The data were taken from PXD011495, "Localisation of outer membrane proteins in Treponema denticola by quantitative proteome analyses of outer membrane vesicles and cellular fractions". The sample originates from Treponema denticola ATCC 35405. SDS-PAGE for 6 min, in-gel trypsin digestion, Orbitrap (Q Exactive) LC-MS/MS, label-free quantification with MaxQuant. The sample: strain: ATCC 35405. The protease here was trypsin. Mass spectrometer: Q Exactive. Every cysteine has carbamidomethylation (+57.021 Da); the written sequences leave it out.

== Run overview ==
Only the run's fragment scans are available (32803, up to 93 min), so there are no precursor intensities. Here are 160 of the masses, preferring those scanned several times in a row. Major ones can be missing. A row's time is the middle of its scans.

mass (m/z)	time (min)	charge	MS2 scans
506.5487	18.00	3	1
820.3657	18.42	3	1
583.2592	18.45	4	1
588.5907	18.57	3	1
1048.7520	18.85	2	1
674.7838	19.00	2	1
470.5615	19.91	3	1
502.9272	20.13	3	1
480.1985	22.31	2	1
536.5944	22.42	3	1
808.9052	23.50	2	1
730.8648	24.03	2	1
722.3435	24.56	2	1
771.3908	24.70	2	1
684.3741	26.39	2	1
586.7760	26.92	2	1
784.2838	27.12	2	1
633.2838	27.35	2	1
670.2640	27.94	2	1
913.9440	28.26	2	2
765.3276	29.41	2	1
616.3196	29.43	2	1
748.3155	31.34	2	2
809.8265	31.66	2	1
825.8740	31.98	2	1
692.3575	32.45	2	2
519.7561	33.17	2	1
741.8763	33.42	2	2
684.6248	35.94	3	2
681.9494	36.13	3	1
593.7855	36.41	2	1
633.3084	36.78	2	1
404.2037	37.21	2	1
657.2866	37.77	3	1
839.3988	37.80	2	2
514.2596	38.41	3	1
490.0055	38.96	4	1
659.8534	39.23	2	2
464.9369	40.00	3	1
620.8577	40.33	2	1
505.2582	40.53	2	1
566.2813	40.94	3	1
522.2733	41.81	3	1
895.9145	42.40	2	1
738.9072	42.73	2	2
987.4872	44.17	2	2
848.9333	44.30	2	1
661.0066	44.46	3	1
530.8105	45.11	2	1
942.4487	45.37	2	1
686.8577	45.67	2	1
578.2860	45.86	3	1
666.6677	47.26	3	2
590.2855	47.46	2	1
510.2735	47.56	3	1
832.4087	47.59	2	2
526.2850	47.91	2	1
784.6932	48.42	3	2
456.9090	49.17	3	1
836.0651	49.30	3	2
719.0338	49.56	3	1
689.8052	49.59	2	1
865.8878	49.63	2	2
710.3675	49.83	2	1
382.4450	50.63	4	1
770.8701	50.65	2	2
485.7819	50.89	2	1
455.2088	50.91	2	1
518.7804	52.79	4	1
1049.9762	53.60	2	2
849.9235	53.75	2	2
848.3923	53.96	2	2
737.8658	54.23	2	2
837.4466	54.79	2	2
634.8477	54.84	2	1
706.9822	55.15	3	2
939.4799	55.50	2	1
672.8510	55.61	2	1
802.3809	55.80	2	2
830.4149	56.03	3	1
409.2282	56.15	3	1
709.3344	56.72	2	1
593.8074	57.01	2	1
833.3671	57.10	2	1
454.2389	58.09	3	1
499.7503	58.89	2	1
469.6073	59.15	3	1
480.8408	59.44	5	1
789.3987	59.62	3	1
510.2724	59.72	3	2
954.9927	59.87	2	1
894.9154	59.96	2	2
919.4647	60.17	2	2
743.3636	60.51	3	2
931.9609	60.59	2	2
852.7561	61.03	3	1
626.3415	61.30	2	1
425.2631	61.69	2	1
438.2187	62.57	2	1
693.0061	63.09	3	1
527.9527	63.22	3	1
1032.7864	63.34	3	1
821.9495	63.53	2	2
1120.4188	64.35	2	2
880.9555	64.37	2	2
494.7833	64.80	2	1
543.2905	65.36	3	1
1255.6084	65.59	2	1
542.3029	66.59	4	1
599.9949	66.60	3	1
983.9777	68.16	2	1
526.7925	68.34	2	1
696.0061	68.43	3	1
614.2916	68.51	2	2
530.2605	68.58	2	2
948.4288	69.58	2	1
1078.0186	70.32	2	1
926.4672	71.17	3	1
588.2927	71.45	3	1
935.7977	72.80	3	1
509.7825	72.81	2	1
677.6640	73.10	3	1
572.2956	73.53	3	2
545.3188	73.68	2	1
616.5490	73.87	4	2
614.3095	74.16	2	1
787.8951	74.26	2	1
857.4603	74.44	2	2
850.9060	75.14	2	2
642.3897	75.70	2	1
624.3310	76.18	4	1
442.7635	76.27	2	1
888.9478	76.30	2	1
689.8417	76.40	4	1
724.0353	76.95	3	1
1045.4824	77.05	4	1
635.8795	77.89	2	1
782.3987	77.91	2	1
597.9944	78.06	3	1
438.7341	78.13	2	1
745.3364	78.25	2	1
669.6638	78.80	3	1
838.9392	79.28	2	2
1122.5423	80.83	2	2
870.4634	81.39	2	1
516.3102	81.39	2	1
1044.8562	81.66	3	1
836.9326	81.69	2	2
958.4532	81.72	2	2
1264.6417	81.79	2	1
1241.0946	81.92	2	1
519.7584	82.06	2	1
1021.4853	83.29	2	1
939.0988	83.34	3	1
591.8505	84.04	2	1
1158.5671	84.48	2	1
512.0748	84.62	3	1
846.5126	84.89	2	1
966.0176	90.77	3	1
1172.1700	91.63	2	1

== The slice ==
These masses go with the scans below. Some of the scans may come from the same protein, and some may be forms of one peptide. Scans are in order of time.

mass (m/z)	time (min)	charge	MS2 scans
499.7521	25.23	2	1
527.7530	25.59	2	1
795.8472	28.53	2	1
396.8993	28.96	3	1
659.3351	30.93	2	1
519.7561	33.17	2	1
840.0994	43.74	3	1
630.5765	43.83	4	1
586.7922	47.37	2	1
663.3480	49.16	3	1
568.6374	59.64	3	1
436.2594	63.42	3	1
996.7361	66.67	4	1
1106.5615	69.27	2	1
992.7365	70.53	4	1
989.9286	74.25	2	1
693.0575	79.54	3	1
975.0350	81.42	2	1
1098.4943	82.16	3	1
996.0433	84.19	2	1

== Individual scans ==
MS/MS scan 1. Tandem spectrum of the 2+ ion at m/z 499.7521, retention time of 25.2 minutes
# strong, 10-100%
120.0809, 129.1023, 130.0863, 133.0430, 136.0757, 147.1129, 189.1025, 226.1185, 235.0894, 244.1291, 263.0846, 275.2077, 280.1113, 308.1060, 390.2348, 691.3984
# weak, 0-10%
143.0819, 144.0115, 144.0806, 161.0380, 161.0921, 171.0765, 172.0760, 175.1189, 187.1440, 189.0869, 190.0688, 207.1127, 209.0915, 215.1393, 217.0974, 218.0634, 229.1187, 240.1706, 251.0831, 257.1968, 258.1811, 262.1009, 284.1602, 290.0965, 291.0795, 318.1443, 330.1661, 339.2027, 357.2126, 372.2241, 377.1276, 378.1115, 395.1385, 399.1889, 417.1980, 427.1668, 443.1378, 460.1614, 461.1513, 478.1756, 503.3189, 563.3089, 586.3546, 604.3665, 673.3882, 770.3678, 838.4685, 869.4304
ID: CFSTIDKK
Match probability: 99%
Also possible: none
Ions assigned: 120.0809 -> F immonium; 129.1023 -> y1-H2O; 130.0863 -> y1-NH3; 133.0430 -> a1; 147.1129 -> y1; 161.0921 -> internal ST-CO; 171.0765 -> internal ST-H2O; 187.1440 -> internal TI-CO; 189.0869 -> internal ST; 215.1393 -> internal TI; 229.1187 -> internal ID; 244.1291 -> internal DK; 257.1968 -> y2-H2O; 258.1811 -> y2-NH3; 275.2077 -> y2; 280.1113 -> a2; 290.0965 -> b2-H2O; 308.1060 -> b2; 330.1661 -> internal TID; 357.2126 -> internal IDK; 372.2241 -> y3-H2O; 377.1276 -> b3-H2O; 390.2348 -> y3; 395.1385 -> b3; 417.1980 -> internal STID; 478.1756 -> b4-H2O; 503.3189 -> y4; 586.3546 -> y5-H2O; 604.3665 -> y5; 673.3882 -> y6-H2O; 691.3984 -> y6; 838.4685 -> y7

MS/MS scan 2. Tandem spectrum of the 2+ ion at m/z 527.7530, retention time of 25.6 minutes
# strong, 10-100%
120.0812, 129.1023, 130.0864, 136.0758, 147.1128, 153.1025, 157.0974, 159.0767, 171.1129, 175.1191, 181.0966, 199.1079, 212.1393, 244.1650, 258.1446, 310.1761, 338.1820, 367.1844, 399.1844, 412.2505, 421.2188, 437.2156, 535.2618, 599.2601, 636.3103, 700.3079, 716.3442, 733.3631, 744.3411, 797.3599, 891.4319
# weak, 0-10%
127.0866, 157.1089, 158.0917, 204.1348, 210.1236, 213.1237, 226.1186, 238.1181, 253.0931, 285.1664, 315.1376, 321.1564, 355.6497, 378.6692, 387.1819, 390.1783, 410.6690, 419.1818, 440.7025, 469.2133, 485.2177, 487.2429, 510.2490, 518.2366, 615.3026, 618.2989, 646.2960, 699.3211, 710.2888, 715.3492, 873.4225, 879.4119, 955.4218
ID: VGTPTNM(+15.99)YR
Match probability: 99%
Also possible: none
Ions assigned: 129.1023 -> a2; 136.0758 -> Y immonium; 157.0974 -> b2; 157.1089 -> y1-H2O; 158.0917 -> y1-NH3; 175.1191 -> y1; 258.1446 -> b3; 321.1564 -> y2-NH3; 338.1820 -> y2; 367.1844 -> y6-CH4SO++; 390.1783 -> y6-H2O++; 399.1844 -> y6++; 421.2188 -> y3-CH4SO; 440.7025 -> y7-H2O++; 469.2133 -> y8-H2O++; 485.2177 -> y3; 535.2618 -> y4-CH4SO; 599.2601 -> y4; 636.3103 -> y5-CH4SO; 700.3079 -> y5; 733.3631 -> y6-CH4SO; 797.3599 -> y6; 891.4319 -> y8-CH4SO; 955.4218 -> y8

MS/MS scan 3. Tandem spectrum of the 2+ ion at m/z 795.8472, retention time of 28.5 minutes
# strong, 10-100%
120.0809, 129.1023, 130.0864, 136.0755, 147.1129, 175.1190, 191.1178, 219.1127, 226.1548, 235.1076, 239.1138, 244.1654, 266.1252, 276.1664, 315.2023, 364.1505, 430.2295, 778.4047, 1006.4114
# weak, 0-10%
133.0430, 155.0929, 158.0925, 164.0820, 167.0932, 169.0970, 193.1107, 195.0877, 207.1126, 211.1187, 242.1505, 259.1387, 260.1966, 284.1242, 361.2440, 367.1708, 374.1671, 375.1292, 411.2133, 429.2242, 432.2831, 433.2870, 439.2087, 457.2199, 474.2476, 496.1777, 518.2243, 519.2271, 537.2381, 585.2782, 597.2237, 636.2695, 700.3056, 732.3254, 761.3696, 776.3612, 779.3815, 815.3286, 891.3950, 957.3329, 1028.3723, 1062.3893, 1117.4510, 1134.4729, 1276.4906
ID: AFTHQDDSCVDAPK
Match probability: 99%
Also possible: none
Ions assigned: 120.0809 -> F immonium; 129.1023 -> y1-H2O; 130.0864 -> y1-NH3; 133.0430 -> C(cam) immonium; 147.1129 -> y1; 169.0970 -> internal AP; 191.1178 -> a2; 211.1187 -> internal TH-CO; 219.1127 -> b2; 226.1548 -> y2-H2O; 239.1138 -> internal TH; 244.1654 -> y2; 266.1252 -> internal HQ; 284.1242 -> internal DAP; 315.2023 -> y3; 367.1708 -> internal THQ; 429.2242 -> a4; 430.2295 -> y4; 439.2087 -> b4-H2O; 457.2199 -> b4; 496.1777 -> internal HQDD; 585.2782 -> b5; 636.2695 -> y11++; 700.3056 -> b6; 776.3612 -> y7; 815.3286 -> b7; 891.3950 -> y8; 1006.4114 -> y9; 1062.3893 -> b9; 1117.4510 -> y10-NH3; 1134.4729 -> y10; 1276.4906 -> b11

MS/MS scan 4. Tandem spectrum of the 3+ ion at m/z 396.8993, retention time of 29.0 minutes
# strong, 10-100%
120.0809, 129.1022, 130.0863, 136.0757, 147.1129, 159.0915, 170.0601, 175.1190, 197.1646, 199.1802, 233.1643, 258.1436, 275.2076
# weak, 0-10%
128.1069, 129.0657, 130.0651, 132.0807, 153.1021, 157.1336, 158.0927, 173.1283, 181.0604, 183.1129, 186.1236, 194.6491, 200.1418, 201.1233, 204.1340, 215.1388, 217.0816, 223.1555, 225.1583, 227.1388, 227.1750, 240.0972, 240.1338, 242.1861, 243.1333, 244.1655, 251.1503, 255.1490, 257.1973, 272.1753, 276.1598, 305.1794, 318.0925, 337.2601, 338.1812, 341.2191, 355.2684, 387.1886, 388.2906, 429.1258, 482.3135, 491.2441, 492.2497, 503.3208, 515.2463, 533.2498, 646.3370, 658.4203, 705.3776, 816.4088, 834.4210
ID: KLIESDDLKK
Match probability: 99%
Also possible: none
Ions assigned: 129.1022 -> y1-H2O; 130.0863 -> y1-NH3; 147.1129 -> y1; 194.6491 -> y3++; 225.1583 -> b2-NH3; 242.1861 -> b2; 257.1973 -> y2-H2O; 275.2076 -> y2; 318.0925 -> internal SDD; 337.2601 -> b3-H2O; 355.2684 -> b3; 388.2906 -> y3; 503.3208 -> y4; 705.3776 -> y6; 816.4088 -> y7-H2O; 834.4210 -> y7

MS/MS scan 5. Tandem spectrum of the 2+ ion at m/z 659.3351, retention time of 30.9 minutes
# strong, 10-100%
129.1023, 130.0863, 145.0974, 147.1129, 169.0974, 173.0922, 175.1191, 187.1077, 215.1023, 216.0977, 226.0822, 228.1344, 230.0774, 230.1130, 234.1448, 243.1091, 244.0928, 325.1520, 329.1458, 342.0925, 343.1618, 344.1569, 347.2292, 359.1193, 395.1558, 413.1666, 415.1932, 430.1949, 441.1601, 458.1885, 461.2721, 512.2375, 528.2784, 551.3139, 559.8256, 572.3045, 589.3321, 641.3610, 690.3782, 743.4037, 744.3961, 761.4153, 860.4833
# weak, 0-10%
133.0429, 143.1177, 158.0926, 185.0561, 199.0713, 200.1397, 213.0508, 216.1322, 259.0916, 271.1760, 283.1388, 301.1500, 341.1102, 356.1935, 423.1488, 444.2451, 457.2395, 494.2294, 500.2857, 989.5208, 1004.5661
ID: VDNEVATQNLSK
Match probability: 99%
Also possible: none
Ions assigned: 129.1023 -> y1-H2O; 130.0863 -> y1-NH3; 145.0974 -> internal AT-CO; 147.1129 -> y1; 173.0922 -> internal AT; 187.1077 -> a2; 200.1397 -> internal NL-CO; 215.1023 -> b2; 216.0977 -> internal NE-CO; 216.1322 -> y2-H2O; 226.0822 -> internal NE-H2O; 228.1344 -> internal NL; 230.0774 -> internal DN; 230.1130 -> internal TQ; 234.1448 -> y2; 243.1091 -> internal QN; 244.0928 -> internal NE; 301.1500 -> a3; 325.1520 -> internal NEV-H2O; 329.1458 -> b3; 341.1102 -> internal DNE-H2O; 343.1618 -> internal NEV; 344.1569 -> internal TQN; 347.2292 -> y3; 356.1935 -> internal QNL; 359.1193 -> internal DNE; 415.1932 -> internal ATQN; 430.1949 -> a4; 441.1601 -> b4-NH3; 444.2451 -> y4-NH3; 457.2395 -> internal TQNL; 458.1885 -> b4; 461.2721 -> y4; 572.3045 -> y5-NH3; 589.3321 -> y5; 690.3782 -> y6; 743.4037 -> y7-H2O; 744.3961 -> y7-NH3; 761.4153 -> y7; 860.4833 -> y8; 989.5208 -> y9

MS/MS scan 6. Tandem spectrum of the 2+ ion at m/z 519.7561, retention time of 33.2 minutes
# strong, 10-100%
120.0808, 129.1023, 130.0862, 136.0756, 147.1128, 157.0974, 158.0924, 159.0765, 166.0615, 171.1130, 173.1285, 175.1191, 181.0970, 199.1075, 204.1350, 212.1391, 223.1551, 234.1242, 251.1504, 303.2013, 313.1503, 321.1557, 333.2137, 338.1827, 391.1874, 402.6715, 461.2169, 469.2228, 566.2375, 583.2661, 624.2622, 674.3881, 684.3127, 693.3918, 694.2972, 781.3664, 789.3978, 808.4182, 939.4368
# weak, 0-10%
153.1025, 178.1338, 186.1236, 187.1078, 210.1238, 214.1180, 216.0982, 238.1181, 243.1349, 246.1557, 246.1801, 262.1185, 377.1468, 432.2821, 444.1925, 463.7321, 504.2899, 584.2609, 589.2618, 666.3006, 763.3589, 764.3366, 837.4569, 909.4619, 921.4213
Relative to scan 2, this peptide measures about 15.99 Da lighter. The peaks in common include that scan's b2, y1 and y2. Shifted by that mass, divided by the ion's charge: scan 2's y3 to 469.2228, y4 to 583.2661, y5 to 684.3127, y6 to 781.3664, y6++ to 391.1874.
ID: VGTPTNMYR
Match probability: 99%
Also possible: none
Ions assigned: 129.1023 -> a2; 136.0756 -> Y immonium; 157.0974 -> b2; 158.0924 -> y1-NH3; 159.0765 -> internal GT; 171.1130 -> internal TP-CO; 175.1191 -> y1; 181.0970 -> internal TP-H2O; 199.1075 -> internal TP; 216.0982 -> internal TN; 313.1503 -> internal PTN; 321.1557 -> y2-NH3; 338.1827 -> y2; 391.1874 -> y6++; 444.1925 -> internal PTNM; 461.2169 -> y8-H2O++; 469.2228 -> y3; 566.2375 -> y4-NH3; 583.2661 -> y4; 666.3006 -> y5-H2O; 684.3127 -> y5; 763.3589 -> y6-H2O; 764.3366 -> y6-NH3; 781.3664 -> y6; 921.4213 -> y8-H2O; 939.4368 -> y8

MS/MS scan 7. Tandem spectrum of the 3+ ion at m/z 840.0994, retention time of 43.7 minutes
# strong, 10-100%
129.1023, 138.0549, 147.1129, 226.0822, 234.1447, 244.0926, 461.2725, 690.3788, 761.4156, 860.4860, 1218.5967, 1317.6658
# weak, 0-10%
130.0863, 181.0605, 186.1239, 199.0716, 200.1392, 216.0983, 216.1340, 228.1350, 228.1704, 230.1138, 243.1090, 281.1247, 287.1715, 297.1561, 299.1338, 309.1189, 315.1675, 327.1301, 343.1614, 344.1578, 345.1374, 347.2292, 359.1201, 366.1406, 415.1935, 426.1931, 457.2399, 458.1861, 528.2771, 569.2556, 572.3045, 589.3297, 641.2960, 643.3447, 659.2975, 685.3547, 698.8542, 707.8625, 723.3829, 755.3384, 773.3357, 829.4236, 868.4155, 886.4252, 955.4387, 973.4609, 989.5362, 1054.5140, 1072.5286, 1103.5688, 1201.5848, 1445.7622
ID: ENTGKENISVKVDNEVATQNLSK via the M+1 peak
Match probability: 99%
Also possible: none
Ions assigned: 129.1023 -> y1-H2O; 130.0863 -> y1-NH3; 147.1129 -> y1; 186.1239 -> internal GK; 200.1392 -> internal NI-CO; 216.0983 -> a2; 216.1340 -> y2-H2O; 226.0822 -> b2-H2O; 228.1350 -> internal NI; 228.1704 -> internal VK; 230.1138 -> internal TQ; 234.1447 -> y2; 243.1090 -> internal QN; 244.0926 -> b2; 287.1715 -> internal TGK; 297.1561 -> internal GKE-H2O; 315.1675 -> internal GKE; 327.1301 -> b3-H2O; 343.1614 -> internal NEV; 344.1578 -> internal TQN; 345.1374 -> b3; 347.2292 -> y3; 359.1201 -> internal DNE; 415.1935 -> internal ATQN; 457.2399 -> internal KVDN; 458.1861 -> internal VDNE; 461.2725 -> y4; 572.3045 -> y5-NH3; 589.3297 -> y5; 659.2975 -> b6; 690.3788 -> y6; 698.8542 -> b13-H2O++; 707.8625 -> b13++; 723.3829 -> y13++; 755.3384 -> b7-H2O; 761.4156 -> y7; 773.3357 -> b7; 860.4860 -> y8; 868.4155 -> b8-H2O; 886.4252 -> b8; 973.4609 -> b9; 1054.5140 -> b10-H2O; 1072.5286 -> b10; 1103.5688 -> y10; 1218.5967 -> y11; 1317.6658 -> y12; 1445.7622 -> y13

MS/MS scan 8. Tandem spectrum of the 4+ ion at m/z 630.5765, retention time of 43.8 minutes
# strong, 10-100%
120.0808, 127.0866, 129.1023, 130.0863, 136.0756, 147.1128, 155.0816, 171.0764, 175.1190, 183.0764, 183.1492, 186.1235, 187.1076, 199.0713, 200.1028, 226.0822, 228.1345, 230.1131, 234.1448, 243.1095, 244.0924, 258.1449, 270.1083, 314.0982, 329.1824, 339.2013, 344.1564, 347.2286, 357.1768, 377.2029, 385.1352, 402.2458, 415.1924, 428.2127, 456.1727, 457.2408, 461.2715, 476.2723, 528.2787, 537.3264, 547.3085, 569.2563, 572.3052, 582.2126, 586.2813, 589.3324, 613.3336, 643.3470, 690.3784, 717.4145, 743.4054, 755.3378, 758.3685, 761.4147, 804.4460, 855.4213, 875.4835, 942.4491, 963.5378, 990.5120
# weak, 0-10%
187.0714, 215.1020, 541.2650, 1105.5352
ID: ENTGKENISVKVDNEVATQNLSK via the M+2 peak
Match probability: 90%
Also possible: none
Ions assigned: 129.1023 -> y1-H2O; 130.0863 -> y1-NH3; 147.1128 -> y1; 226.0822 -> b2-H2O; 234.1448 -> y2; 244.0924 -> b2; 344.1564 -> internal TQN; 347.2286 -> y3; 357.1768 -> internal ENI; 385.1352 -> b4-NH3; 415.1924 -> internal ATQN; 457.2408 -> internal KVDN; 461.2715 -> y4; 572.3052 -> y5-NH3; 589.3324 -> y5; 690.3784 -> y6; 743.4054 -> y7-H2O; 755.3378 -> b7-H2O; 761.4147 -> y7

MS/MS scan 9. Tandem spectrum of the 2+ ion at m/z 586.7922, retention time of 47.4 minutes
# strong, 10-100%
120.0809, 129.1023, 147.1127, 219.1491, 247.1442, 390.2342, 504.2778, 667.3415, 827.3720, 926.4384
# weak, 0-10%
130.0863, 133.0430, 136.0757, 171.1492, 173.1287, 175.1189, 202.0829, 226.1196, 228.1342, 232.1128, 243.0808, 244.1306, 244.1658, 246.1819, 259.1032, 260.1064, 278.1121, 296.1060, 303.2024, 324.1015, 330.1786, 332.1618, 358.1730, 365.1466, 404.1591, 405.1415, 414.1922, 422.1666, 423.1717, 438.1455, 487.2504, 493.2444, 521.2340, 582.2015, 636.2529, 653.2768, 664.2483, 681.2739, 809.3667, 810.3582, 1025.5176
ID: FVVCYNSGVK
Match probability: 99%
Also possible: none
Ions assigned: 120.0809 -> F immonium; 129.1023 -> y1-H2O; 130.0863 -> y1-NH3; 133.0430 -> C(cam) immonium; 136.0757 -> Y immonium; 147.1127 -> y1; 202.0829 -> internal NS; 219.1491 -> a2; 232.1128 -> internal VC-CO; 244.1306 -> y5-NH3++; 246.1819 -> y2; 247.1442 -> b2; 259.1032 -> internal NSG; 260.1064 -> internal VC; 278.1121 -> internal YN; 296.1060 -> internal CY-CO; 303.2024 -> y3; 324.1015 -> internal CY; 358.1730 -> internal NSGV; 365.1466 -> internal YNS; 390.2342 -> y4; 414.1922 -> y7++; 422.1666 -> internal YNSG; 423.1717 -> internal VCY; 438.1455 -> internal CYN; 487.2504 -> y5-NH3; 504.2778 -> y5; 667.3415 -> y6; 809.3667 -> y7-H2O; 827.3720 -> y7; 926.4384 -> y8; 1025.5176 -> y9

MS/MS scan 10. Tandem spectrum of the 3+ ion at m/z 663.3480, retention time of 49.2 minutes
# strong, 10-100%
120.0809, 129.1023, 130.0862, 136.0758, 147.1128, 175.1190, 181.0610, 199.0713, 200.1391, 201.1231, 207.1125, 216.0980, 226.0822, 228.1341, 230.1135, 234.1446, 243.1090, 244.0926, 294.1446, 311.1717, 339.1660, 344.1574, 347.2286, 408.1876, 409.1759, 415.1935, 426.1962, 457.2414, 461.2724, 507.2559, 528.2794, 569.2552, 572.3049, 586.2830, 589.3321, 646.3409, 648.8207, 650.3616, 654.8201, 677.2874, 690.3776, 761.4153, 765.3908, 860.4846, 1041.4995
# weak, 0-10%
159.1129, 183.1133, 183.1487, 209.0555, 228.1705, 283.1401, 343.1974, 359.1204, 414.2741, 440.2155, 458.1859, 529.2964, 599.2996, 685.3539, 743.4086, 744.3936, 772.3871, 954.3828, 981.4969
Relative to scan 5, the neutral mass is about 670.37 Da heavier. Shared peaks include that scan's y1, y2, y3, y4, y5, y6, y7 and y8.
ID: ENISVKVDNEVATQNLSK
Match probability: 99%
Also possible: none
Ions assigned: 129.1023 -> y1-H2O; 130.0862 -> y1-NH3; 147.1128 -> y1; 216.0980 -> a2; 226.0822 -> b2-H2O; 234.1446 -> y2; 244.0926 -> b2; 339.1660 -> b3-H2O; 343.1974 -> internal KVD; 344.1574 -> internal TQN; 347.2286 -> y3; 359.1204 -> internal DNE; 414.2741 -> internal SVKV; 415.1935 -> internal ATQN; 426.1962 -> b4-H2O; 457.2414 -> internal KVDN; 458.1859 -> internal VDNE; 461.2724 -> y4; 572.3049 -> y5-NH3; 589.3321 -> y5; 690.3776 -> y6; 743.4086 -> y7-H2O; 744.3936 -> y7-NH3; 761.4153 -> y7; 860.4846 -> y8; 981.4969 -> b9-H2O

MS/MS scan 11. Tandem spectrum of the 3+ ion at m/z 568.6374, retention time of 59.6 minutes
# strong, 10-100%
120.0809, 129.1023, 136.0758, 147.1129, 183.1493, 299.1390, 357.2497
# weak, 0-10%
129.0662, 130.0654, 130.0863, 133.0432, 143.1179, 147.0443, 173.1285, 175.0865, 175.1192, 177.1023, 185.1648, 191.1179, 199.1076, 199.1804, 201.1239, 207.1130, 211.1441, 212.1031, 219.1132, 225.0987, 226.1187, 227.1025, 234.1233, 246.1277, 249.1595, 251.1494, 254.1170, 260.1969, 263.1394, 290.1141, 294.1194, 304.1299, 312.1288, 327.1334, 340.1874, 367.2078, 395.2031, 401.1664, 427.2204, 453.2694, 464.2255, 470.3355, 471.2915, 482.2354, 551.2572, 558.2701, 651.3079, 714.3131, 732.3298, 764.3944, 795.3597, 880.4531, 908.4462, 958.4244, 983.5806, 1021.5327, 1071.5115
ID: YYSGIHSSPEIIPIK
Match probability: 90%
Also possible: none
Ions assigned: 129.1023 -> y1-H2O; 130.0863 -> y1-NH3; 136.0758 -> Y immonium; 147.1129 -> y1; 183.1493 -> internal IP-CO; 199.1076 -> internal PE-CO; 211.1441 -> internal IP; 225.0987 -> internal HS; 227.1025 -> internal PE; 251.1494 -> internal IH; 260.1969 -> y2; 294.1194 -> internal HSS-H2O; 299.1390 -> a2; 312.1288 -> internal HSS; 327.1334 -> b2; 340.1874 -> internal PEI; 357.2497 -> y3; 395.2031 -> internal SGIH; 401.1664 -> internal SSPE; 427.2204 -> internal SPEI; 453.2694 -> internal PEII; 470.3355 -> y4; 983.5806 -> y9

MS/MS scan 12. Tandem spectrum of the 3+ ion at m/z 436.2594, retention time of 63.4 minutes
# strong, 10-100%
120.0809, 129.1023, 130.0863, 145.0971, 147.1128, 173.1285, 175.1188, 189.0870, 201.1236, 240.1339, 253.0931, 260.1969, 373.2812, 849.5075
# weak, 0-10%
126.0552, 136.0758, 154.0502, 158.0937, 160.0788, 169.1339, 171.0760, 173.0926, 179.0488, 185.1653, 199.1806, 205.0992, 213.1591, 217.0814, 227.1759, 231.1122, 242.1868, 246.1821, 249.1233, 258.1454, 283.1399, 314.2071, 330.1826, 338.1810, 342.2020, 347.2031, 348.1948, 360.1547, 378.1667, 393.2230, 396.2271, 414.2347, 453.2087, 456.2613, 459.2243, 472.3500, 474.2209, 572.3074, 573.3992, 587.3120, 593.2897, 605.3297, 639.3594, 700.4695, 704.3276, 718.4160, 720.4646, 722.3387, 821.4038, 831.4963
ID: ISEKEFTVLLK
Match probability: 99%
Also possible: none
Ions assigned: 120.0809 -> F immonium; 129.1023 -> y1-H2O; 130.0863 -> y1-NH3; 147.1128 -> y1; 173.1285 -> a2; 201.1236 -> b2; 242.1868 -> y2-H2O; 260.1969 -> y2; 314.2071 -> internal TVL; 330.1826 -> internal FTV-H2O; 348.1948 -> internal FTV; 360.1547 -> internal EFT-H2O; 373.2812 -> y3; 378.1667 -> internal EFT; 472.3500 -> y4; 474.2209 -> internal SEKE; 573.3992 -> y5; 720.4646 -> y6; 831.4963 -> y7-H2O; 849.5075 -> y7

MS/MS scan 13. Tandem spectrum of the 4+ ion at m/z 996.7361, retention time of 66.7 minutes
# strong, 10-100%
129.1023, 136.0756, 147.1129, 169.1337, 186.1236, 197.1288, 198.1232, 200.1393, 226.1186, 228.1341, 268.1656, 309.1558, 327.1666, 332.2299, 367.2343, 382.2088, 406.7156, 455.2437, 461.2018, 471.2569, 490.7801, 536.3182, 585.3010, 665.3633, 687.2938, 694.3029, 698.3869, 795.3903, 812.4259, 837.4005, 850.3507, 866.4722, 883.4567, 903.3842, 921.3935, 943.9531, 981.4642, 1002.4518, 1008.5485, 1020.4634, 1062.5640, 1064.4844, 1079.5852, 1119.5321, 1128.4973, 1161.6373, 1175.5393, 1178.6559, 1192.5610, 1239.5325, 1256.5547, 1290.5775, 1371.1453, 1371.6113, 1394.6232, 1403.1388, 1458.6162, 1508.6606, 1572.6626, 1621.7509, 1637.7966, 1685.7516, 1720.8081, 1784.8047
ID: AKDGVNLNPVAVPQTSSGEYAVVINSDQM(+15.99)GSGDEGFGKK via the M+2 peak
Match probability: 98%
Also possible: none
Ions assigned: 129.1023 -> y1-H2O; 136.0756 -> Y immonium; 147.1129 -> y1; 169.1337 -> internal PV-CO; 186.1236 -> internal GK; 197.1288 -> internal PV; 198.1232 -> internal PQ-CO; 200.1393 -> b2; 226.1186 -> internal PQ; 228.1341 -> internal NL; 268.1656 -> internal PVA; 309.1558 -> internal PQT-H2O; 327.1666 -> internal PQT; 332.2299 -> y3; 367.2343 -> internal PVAV; 382.2088 -> internal NPVA; 406.7156 -> b8++; 455.2437 -> b9++; 471.2569 -> b5; 536.3182 -> y5; 585.3010 -> b6; 665.3633 -> y6; 698.3869 -> b7; 812.4259 -> b8; 981.4642 -> y10; 1008.5485 -> b10; 1062.5640 -> b11-NH3; 1079.5852 -> b11; 1128.4973 -> y11; 1161.6373 -> b12-NH3; 1178.6559 -> b12; 1192.5610 -> y12-CH4SO; 1239.5325 -> y12-NH3; 1256.5547 -> y12; 1394.6232 -> y14-CH4SO; 1458.6162 -> y14; 1508.6606 -> y15-CH4SO; 1572.6626 -> y15; 1621.7509 -> y16-CH4SO; 1685.7516 -> y16; 1720.8081 -> y17-CH4SO; 1784.8047 -> y17

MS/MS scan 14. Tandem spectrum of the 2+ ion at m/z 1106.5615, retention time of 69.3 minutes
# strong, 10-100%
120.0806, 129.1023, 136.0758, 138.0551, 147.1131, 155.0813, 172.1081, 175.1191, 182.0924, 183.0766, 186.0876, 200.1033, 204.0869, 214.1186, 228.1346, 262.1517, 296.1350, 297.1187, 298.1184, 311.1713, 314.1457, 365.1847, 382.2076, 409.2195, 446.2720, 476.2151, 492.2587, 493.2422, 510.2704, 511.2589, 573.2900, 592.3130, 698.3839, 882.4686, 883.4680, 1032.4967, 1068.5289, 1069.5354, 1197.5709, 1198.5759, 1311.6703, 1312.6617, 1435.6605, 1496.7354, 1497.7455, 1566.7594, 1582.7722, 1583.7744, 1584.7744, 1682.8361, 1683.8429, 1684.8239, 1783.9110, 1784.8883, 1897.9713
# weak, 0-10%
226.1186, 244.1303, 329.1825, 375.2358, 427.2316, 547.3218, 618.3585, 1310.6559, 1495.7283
ID: ISDKEIYAFIPGDSQTSVNK
Match probability: 60%
Also possible: none
Ions assigned: 120.0806 -> F immonium; 129.1023 -> y1-H2O; 136.0758 -> Y immonium; 147.1131 -> y1; 244.1303 -> y2-NH3; 573.2900 -> b5; 1032.4967 -> y10
Apparently also in the isolation window: QANLTVSGQLEGETYATALSR, 2+, precursor 1105.06. Ions: 175.1191 -> y1; 200.1033 -> b2; 262.1517 -> y2; 314.1457 -> b3; 375.2358 -> y3; 427.2316 -> b4; 446.2720 -> y4; 547.3218 -> y5; 618.3585 -> y6; 882.4686 -> y8; 1068.5289 -> y10; 1197.5709 -> y11; 1310.6559 -> y12; 1582.7722 -> y15

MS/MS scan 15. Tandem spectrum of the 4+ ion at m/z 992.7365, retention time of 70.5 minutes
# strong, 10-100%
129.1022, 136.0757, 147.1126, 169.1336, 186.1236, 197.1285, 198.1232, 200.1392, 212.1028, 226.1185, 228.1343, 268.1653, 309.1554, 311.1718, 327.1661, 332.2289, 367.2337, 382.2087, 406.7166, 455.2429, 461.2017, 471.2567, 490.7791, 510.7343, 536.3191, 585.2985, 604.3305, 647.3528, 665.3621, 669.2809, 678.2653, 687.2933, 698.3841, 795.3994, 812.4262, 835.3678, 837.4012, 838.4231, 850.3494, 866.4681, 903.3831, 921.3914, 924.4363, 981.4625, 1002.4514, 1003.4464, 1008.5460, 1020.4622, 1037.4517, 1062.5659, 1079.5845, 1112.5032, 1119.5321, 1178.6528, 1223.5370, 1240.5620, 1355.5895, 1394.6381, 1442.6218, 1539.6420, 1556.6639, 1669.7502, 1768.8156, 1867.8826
ID: AKDGVNLNPVAVPQTSSGEYAVVINSDQMGSGDEGFGKK via the M+2 peak
Match probability: 99%
Also possible: none
Ions assigned: 129.1022 -> y1-H2O; 136.0757 -> Y immonium; 147.1126 -> y1; 169.1336 -> internal PV-CO; 186.1236 -> internal GK; 197.1285 -> internal PV; 198.1232 -> internal PQ-CO; 200.1392 -> b2; 212.1028 -> internal NP; 226.1185 -> internal PQ; 228.1343 -> internal NL; 268.1653 -> internal PVA; 309.1554 -> internal PQT-H2O; 311.1718 -> internal NPV; 327.1661 -> internal PQT; 332.2289 -> y3; 367.2337 -> internal PVAV; 382.2087 -> internal NPVA; 406.7166 -> b8++; 455.2429 -> b9++; 471.2567 -> b5; 536.3191 -> y5; 585.2985 -> b6; 647.3528 -> y6-H2O; 665.3621 -> y6; 698.3841 -> b7; 795.3994 -> b8-NH3; 812.4262 -> b8; 924.4363 -> y9; 981.4625 -> y10; 1008.5460 -> b10; 1062.5659 -> b11-NH3; 1079.5845 -> b11; 1112.5032 -> y11; 1178.6528 -> b12; 1223.5370 -> y12-NH3; 1240.5620 -> y12; 1355.5895 -> y13; 1394.6381 -> y27++; 1442.6218 -> y14; 1539.6420 -> y15-NH3; 1556.6639 -> y15; 1669.7502 -> y16; 1768.8156 -> y17; 1867.8826 -> y18

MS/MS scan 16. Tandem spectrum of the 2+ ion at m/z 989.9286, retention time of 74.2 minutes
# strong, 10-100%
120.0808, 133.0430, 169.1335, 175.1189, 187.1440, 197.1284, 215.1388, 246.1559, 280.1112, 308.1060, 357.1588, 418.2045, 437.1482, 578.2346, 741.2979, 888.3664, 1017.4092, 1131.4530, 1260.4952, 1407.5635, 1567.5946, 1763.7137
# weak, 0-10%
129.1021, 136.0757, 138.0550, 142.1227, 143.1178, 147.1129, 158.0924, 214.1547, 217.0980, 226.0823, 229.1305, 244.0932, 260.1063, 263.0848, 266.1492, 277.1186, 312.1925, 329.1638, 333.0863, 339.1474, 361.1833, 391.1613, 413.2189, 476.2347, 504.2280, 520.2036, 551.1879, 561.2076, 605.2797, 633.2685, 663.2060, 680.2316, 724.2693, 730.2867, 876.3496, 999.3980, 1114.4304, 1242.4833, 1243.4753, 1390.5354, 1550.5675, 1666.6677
ID: TIPVCFENEFYCGDAR via the M+1 peak
Match probability: 99%
Also possible: none
Ions assigned: 120.0808 -> F immonium; 133.0430 -> C(cam) immonium; 136.0757 -> Y immonium; 158.0924 -> y1-NH3; 175.1189 -> y1; 187.1440 -> a2; 197.1284 -> b2-H2O; 215.1388 -> b2; 226.0823 -> internal EN-H2O; 229.1305 -> y2-NH3; 244.0932 -> internal EN; 246.1559 -> y2; 260.1063 -> internal VC; 277.1186 -> internal FE; 280.1112 -> internal CF-CO; 308.1060 -> internal CF; 312.1925 -> b3; 333.0863 -> internal CGD; 357.1588 -> internal PVC; 361.1833 -> y3; 391.1613 -> internal FEN; 418.2045 -> y4; 437.1482 -> internal CFE; 504.2280 -> internal PVCF; 520.2036 -> internal FENE; 551.1879 -> internal CFEN; 561.2076 -> y5-NH3; 578.2346 -> y5; 633.2685 -> internal PVCFE; 724.2693 -> y6-NH3; 741.2979 -> y6; 888.3664 -> y7; 999.3980 -> y8-H2O; 1017.4092 -> y8; 1114.4304 -> y9-NH3; 1131.4530 -> y9; 1242.4833 -> y10-H2O; 1243.4753 -> y10-NH3; 1260.4952 -> y10; 1390.5354 -> y11-NH3; 1407.5635 -> y11; 1550.5675 -> y12-NH3; 1567.5946 -> y12; 1666.6677 -> y13; 1763.7137 -> y14

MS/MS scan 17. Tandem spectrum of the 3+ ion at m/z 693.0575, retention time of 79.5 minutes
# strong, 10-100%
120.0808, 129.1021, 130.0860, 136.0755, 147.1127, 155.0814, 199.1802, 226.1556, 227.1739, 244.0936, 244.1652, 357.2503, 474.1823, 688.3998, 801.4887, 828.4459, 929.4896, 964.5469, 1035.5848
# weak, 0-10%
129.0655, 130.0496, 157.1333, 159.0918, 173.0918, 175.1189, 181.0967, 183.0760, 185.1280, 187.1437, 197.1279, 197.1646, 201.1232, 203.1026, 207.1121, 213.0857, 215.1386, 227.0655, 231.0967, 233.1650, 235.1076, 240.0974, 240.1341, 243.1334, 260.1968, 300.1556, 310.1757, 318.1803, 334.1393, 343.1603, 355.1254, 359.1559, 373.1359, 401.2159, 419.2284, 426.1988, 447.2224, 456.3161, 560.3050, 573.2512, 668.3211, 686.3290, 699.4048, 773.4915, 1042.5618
ID: KLLEGFIYALTEQDVLPK
Match probability: 99%
Also possible: none
Ions assigned: 120.0808 -> F immonium; 129.1021 -> y1-H2O; 130.0860 -> y1-NH3; 136.0755 -> Y immonium; 147.1127 -> y1; 157.1333 -> internal AL-CO; 185.1280 -> internal AL; 187.1437 -> internal LT-CO; 197.1279 -> internal LT-H2O; 199.1802 -> internal LL-CO; 203.1026 -> internal TE-CO; 207.1121 -> internal YA-CO; 213.0857 -> internal TE-H2O; 215.1386 -> internal LT; 226.1556 -> y2-H2O; 227.1739 -> internal LL; 231.0967 -> internal TE; 235.1076 -> internal YA; 243.1334 -> internal LE; 244.0936 -> internal QD; 244.1652 -> y2; 300.1556 -> internal LEG; 318.1803 -> internal GFI; 334.1393 -> internal EGF; 343.1603 -> internal QDV; 355.1254 -> internal EQD-H2O; 357.2503 -> y3; 359.1559 -> internal TEQ; 373.1359 -> internal EQD; 447.2224 -> internal LEGF; 456.3161 -> y4; 474.1823 -> internal TEQD; 688.3998 -> b6; 699.4048 -> y6; 773.4915 -> a7; 801.4887 -> b7; 828.4459 -> y7; 929.4896 -> y8; 964.5469 -> b8; 1035.5848 -> b9; 1042.5618 -> y9

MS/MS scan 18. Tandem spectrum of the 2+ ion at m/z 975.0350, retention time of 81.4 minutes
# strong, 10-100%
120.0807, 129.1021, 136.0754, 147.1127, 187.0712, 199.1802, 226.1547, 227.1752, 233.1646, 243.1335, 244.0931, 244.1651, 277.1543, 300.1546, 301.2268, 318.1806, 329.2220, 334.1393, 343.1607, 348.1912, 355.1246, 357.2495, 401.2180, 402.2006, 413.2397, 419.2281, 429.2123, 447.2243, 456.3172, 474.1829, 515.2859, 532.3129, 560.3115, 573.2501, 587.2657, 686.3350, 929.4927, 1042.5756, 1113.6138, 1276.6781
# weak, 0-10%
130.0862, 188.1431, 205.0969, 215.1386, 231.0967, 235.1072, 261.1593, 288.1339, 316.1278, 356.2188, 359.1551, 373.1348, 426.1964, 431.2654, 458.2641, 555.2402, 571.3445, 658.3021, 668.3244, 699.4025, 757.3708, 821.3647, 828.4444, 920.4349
Compared with scan 17, the neutral mass is about 128.10 Da lighter. Shared peaks include that scan's y1, y2, y3, y4, y6, y7, y8 and y9. Moved by the same mass: scan 17's b6 to 560.3115 (b5 here).
ID: LLEGFIYALTEQDVLPK
Match probability: 99%
Also possible: none
Ions assigned: 120.0807 -> F immonium; 129.1021 -> y1-H2O; 130.0862 -> y1-NH3; 136.0754 -> Y immonium; 147.1127 -> y1; 187.0712 -> internal EG; 199.1802 -> a2; 205.0969 -> internal GF; 215.1386 -> internal LT; 226.1547 -> y2-H2O; 227.1752 -> b2; 231.0967 -> internal TE; 233.1646 -> internal FI-CO; 235.1072 -> internal YA; 243.1335 -> internal LE; 244.0931 -> internal QD; 244.1651 -> y2; 261.1593 -> internal FI; 277.1543 -> internal IY; 300.1546 -> internal LEG; 316.1278 -> internal EGF-H2O; 318.1806 -> internal GFI; 334.1393 -> internal EGF; 343.1607 -> internal QDV; 348.1912 -> internal IYA; 355.1246 -> internal EQD-H2O; 356.2188 -> b3; 357.2495 -> y3; 359.1551 -> internal TEQ; 373.1348 -> internal EQD; 413.2397 -> b4; 447.2243 -> internal LEGF; 456.3172 -> y4; 474.1829 -> internal TEQD; 532.3129 -> a5; 560.3115 -> b5; 571.3445 -> y5; 699.4025 -> y6; 828.4444 -> y7; 929.4927 -> y8; 1042.5756 -> y9; 1113.6138 -> y10; 1276.6781 -> y11

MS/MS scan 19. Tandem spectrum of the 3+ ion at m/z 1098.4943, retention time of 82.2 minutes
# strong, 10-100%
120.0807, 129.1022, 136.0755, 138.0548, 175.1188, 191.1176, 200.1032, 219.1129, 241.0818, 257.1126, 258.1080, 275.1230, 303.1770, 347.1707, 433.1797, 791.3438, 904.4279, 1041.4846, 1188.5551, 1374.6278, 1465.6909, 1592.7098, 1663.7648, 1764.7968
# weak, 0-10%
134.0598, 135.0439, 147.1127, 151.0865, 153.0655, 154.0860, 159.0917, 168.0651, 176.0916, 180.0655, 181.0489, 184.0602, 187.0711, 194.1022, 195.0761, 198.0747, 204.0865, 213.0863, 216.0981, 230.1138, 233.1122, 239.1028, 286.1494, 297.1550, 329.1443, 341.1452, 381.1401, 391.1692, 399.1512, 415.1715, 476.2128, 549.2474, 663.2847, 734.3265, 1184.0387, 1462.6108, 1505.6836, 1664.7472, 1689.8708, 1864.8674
ID: no reliable match

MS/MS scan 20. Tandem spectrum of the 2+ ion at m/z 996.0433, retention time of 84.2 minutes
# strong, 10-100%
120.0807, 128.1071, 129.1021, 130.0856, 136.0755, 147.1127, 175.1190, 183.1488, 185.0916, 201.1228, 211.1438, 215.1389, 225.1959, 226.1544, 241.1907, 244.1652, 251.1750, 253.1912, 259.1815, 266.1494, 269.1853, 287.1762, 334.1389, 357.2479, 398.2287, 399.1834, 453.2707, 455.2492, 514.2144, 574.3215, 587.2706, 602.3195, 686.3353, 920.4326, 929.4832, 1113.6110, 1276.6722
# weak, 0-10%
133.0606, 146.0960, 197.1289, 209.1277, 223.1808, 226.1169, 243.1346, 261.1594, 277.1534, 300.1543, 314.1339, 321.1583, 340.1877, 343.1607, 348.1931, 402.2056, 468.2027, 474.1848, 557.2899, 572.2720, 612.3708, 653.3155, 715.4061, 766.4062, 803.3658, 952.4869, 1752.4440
Relative to scan 18, this peptide measures about 42.02 Da heavier. The peaks in common include scan 18's y1, y2, y3, y8, y10 and y11. Shifted by that mass: scan 18's b2 to 269.1853, b3 to 398.2287, b4 to 455.2492, b5 to 602.3195.
ID: (+42.01)-LLEGFIYALTEQDVLPK
Match probability: 90%
Also possible: none
Ions assigned: 120.0807 -> F immonium; 128.1071 -> a1; 129.1021 -> y1-H2O; 130.0856 -> y1-NH3; 136.0755 -> Y immonium; 147.1127 -> y1; 183.1488 -> internal LP-CO; 197.1289 -> internal LT-H2O; 211.1438 -> internal LP; 215.1389 -> internal LT; 226.1544 -> y2-H2O; 241.1907 -> a2; 243.1346 -> internal LE; 244.1652 -> y2; 251.1750 -> b2-H2O; 261.1594 -> internal FI; 269.1853 -> b2; 277.1534 -> internal IY; 300.1543 -> internal LEG; 334.1389 -> internal EGF; 343.1607 -> internal QDV; 348.1931 -> internal IYA; 357.2479 -> y3; 398.2287 -> b3; 455.2492 -> b4; 474.1848 -> internal TEQD; 574.3215 -> a5; 602.3195 -> b5; 715.4061 -> b6; 929.4832 -> y8; 1113.6110 -> y10; 1276.6722 -> y11

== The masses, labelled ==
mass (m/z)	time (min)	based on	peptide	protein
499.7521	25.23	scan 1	CFSTIDKK	Uncharacterized protein (Q73QA6)
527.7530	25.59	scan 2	VGTPTNM(+15.99)YR	UPF0033 domain-containing protein (Q73PW8)
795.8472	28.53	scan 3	AFTHQDDSCVDAPK	Uncharacterized protein (Q73QA6)
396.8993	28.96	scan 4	KLIESDDLKK	Uncharacterized protein (Q73QA6)
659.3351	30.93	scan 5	VDNEVATQNLSK	UPF0033 domain-containing protein (Q73PW8)
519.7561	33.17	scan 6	VGTPTNMYR	UPF0033 domain-containing protein (Q73PW8)
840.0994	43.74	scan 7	ENTGKENISVKVDNEVATQNLSK via the M+1 peak	UPF0033 domain-containing protein (Q73PW8)
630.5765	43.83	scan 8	ENTGKENISVKVDNEVATQNLSK via the M+2 peak	UPF0033 domain-containing protein (Q73PW8)
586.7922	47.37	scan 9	FVVCYNSGVK	UPF0033 domain-containing protein (Q73PW8)
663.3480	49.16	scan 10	ENISVKVDNEVATQNLSK	UPF0033 domain-containing protein (Q73PW8)
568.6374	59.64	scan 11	YYSGIHSSPEIIPIK	Uncharacterized protein (Q73QA6)
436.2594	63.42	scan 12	ISEKEFTVLLK	UPF0033 domain-containing protein (Q73PW8)
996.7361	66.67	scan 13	AKDGVNLNPVAVPQTSSGEYAVVINSDQM(+15.99)GSGDEGFGKK via the M+2 peak	UPF0033 domain-containing protein (Q73PW8)
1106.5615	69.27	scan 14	ISDKEIYAFIPGDSQTSVNK (uncertain)	Uncharacterized protein (Q73QA6), if the peptide is right
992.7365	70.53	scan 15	AKDGVNLNPVAVPQTSSGEYAVVINSDQMGSGDEGFGKK via the M+2 peak	UPF0033 domain-containing protein (Q73PW8)
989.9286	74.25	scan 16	TIPVCFENEFYCGDAR via the M+1 peak	Uncharacterized protein (Q73QA6)
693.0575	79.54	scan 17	KLLEGFIYALTEQDVLPK	UPF0033 domain-containing protein (Q73PW8)
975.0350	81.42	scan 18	LLEGFIYALTEQDVLPK	UPF0033 domain-containing protein (Q73PW8)
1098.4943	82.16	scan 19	no label	-
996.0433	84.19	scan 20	(+42.01)-LLEGFIYALTEQDVLPK	UPF0033 domain-containing protein (Q73PW8)

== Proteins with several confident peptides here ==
- Scans 1, 3, 4, 11 and 16: 5 peptides of Uncharacterized protein (TDE_0537, Q73QA6). These scans cover residues 92-106, 133-148, 166-187 and 232-241 of its 324 residues. Scan 14 may belong here too.
- Scans 2, 5, 6, 7, 8, 9, 10, 12, 13, 15, 17, 18 and 20: 9 peptides of UPF0033 domain-containing protein (TDE_0677, Q73PW8). These scans cover residues 24-46, 60-136 and 176-184 of its 197 residues.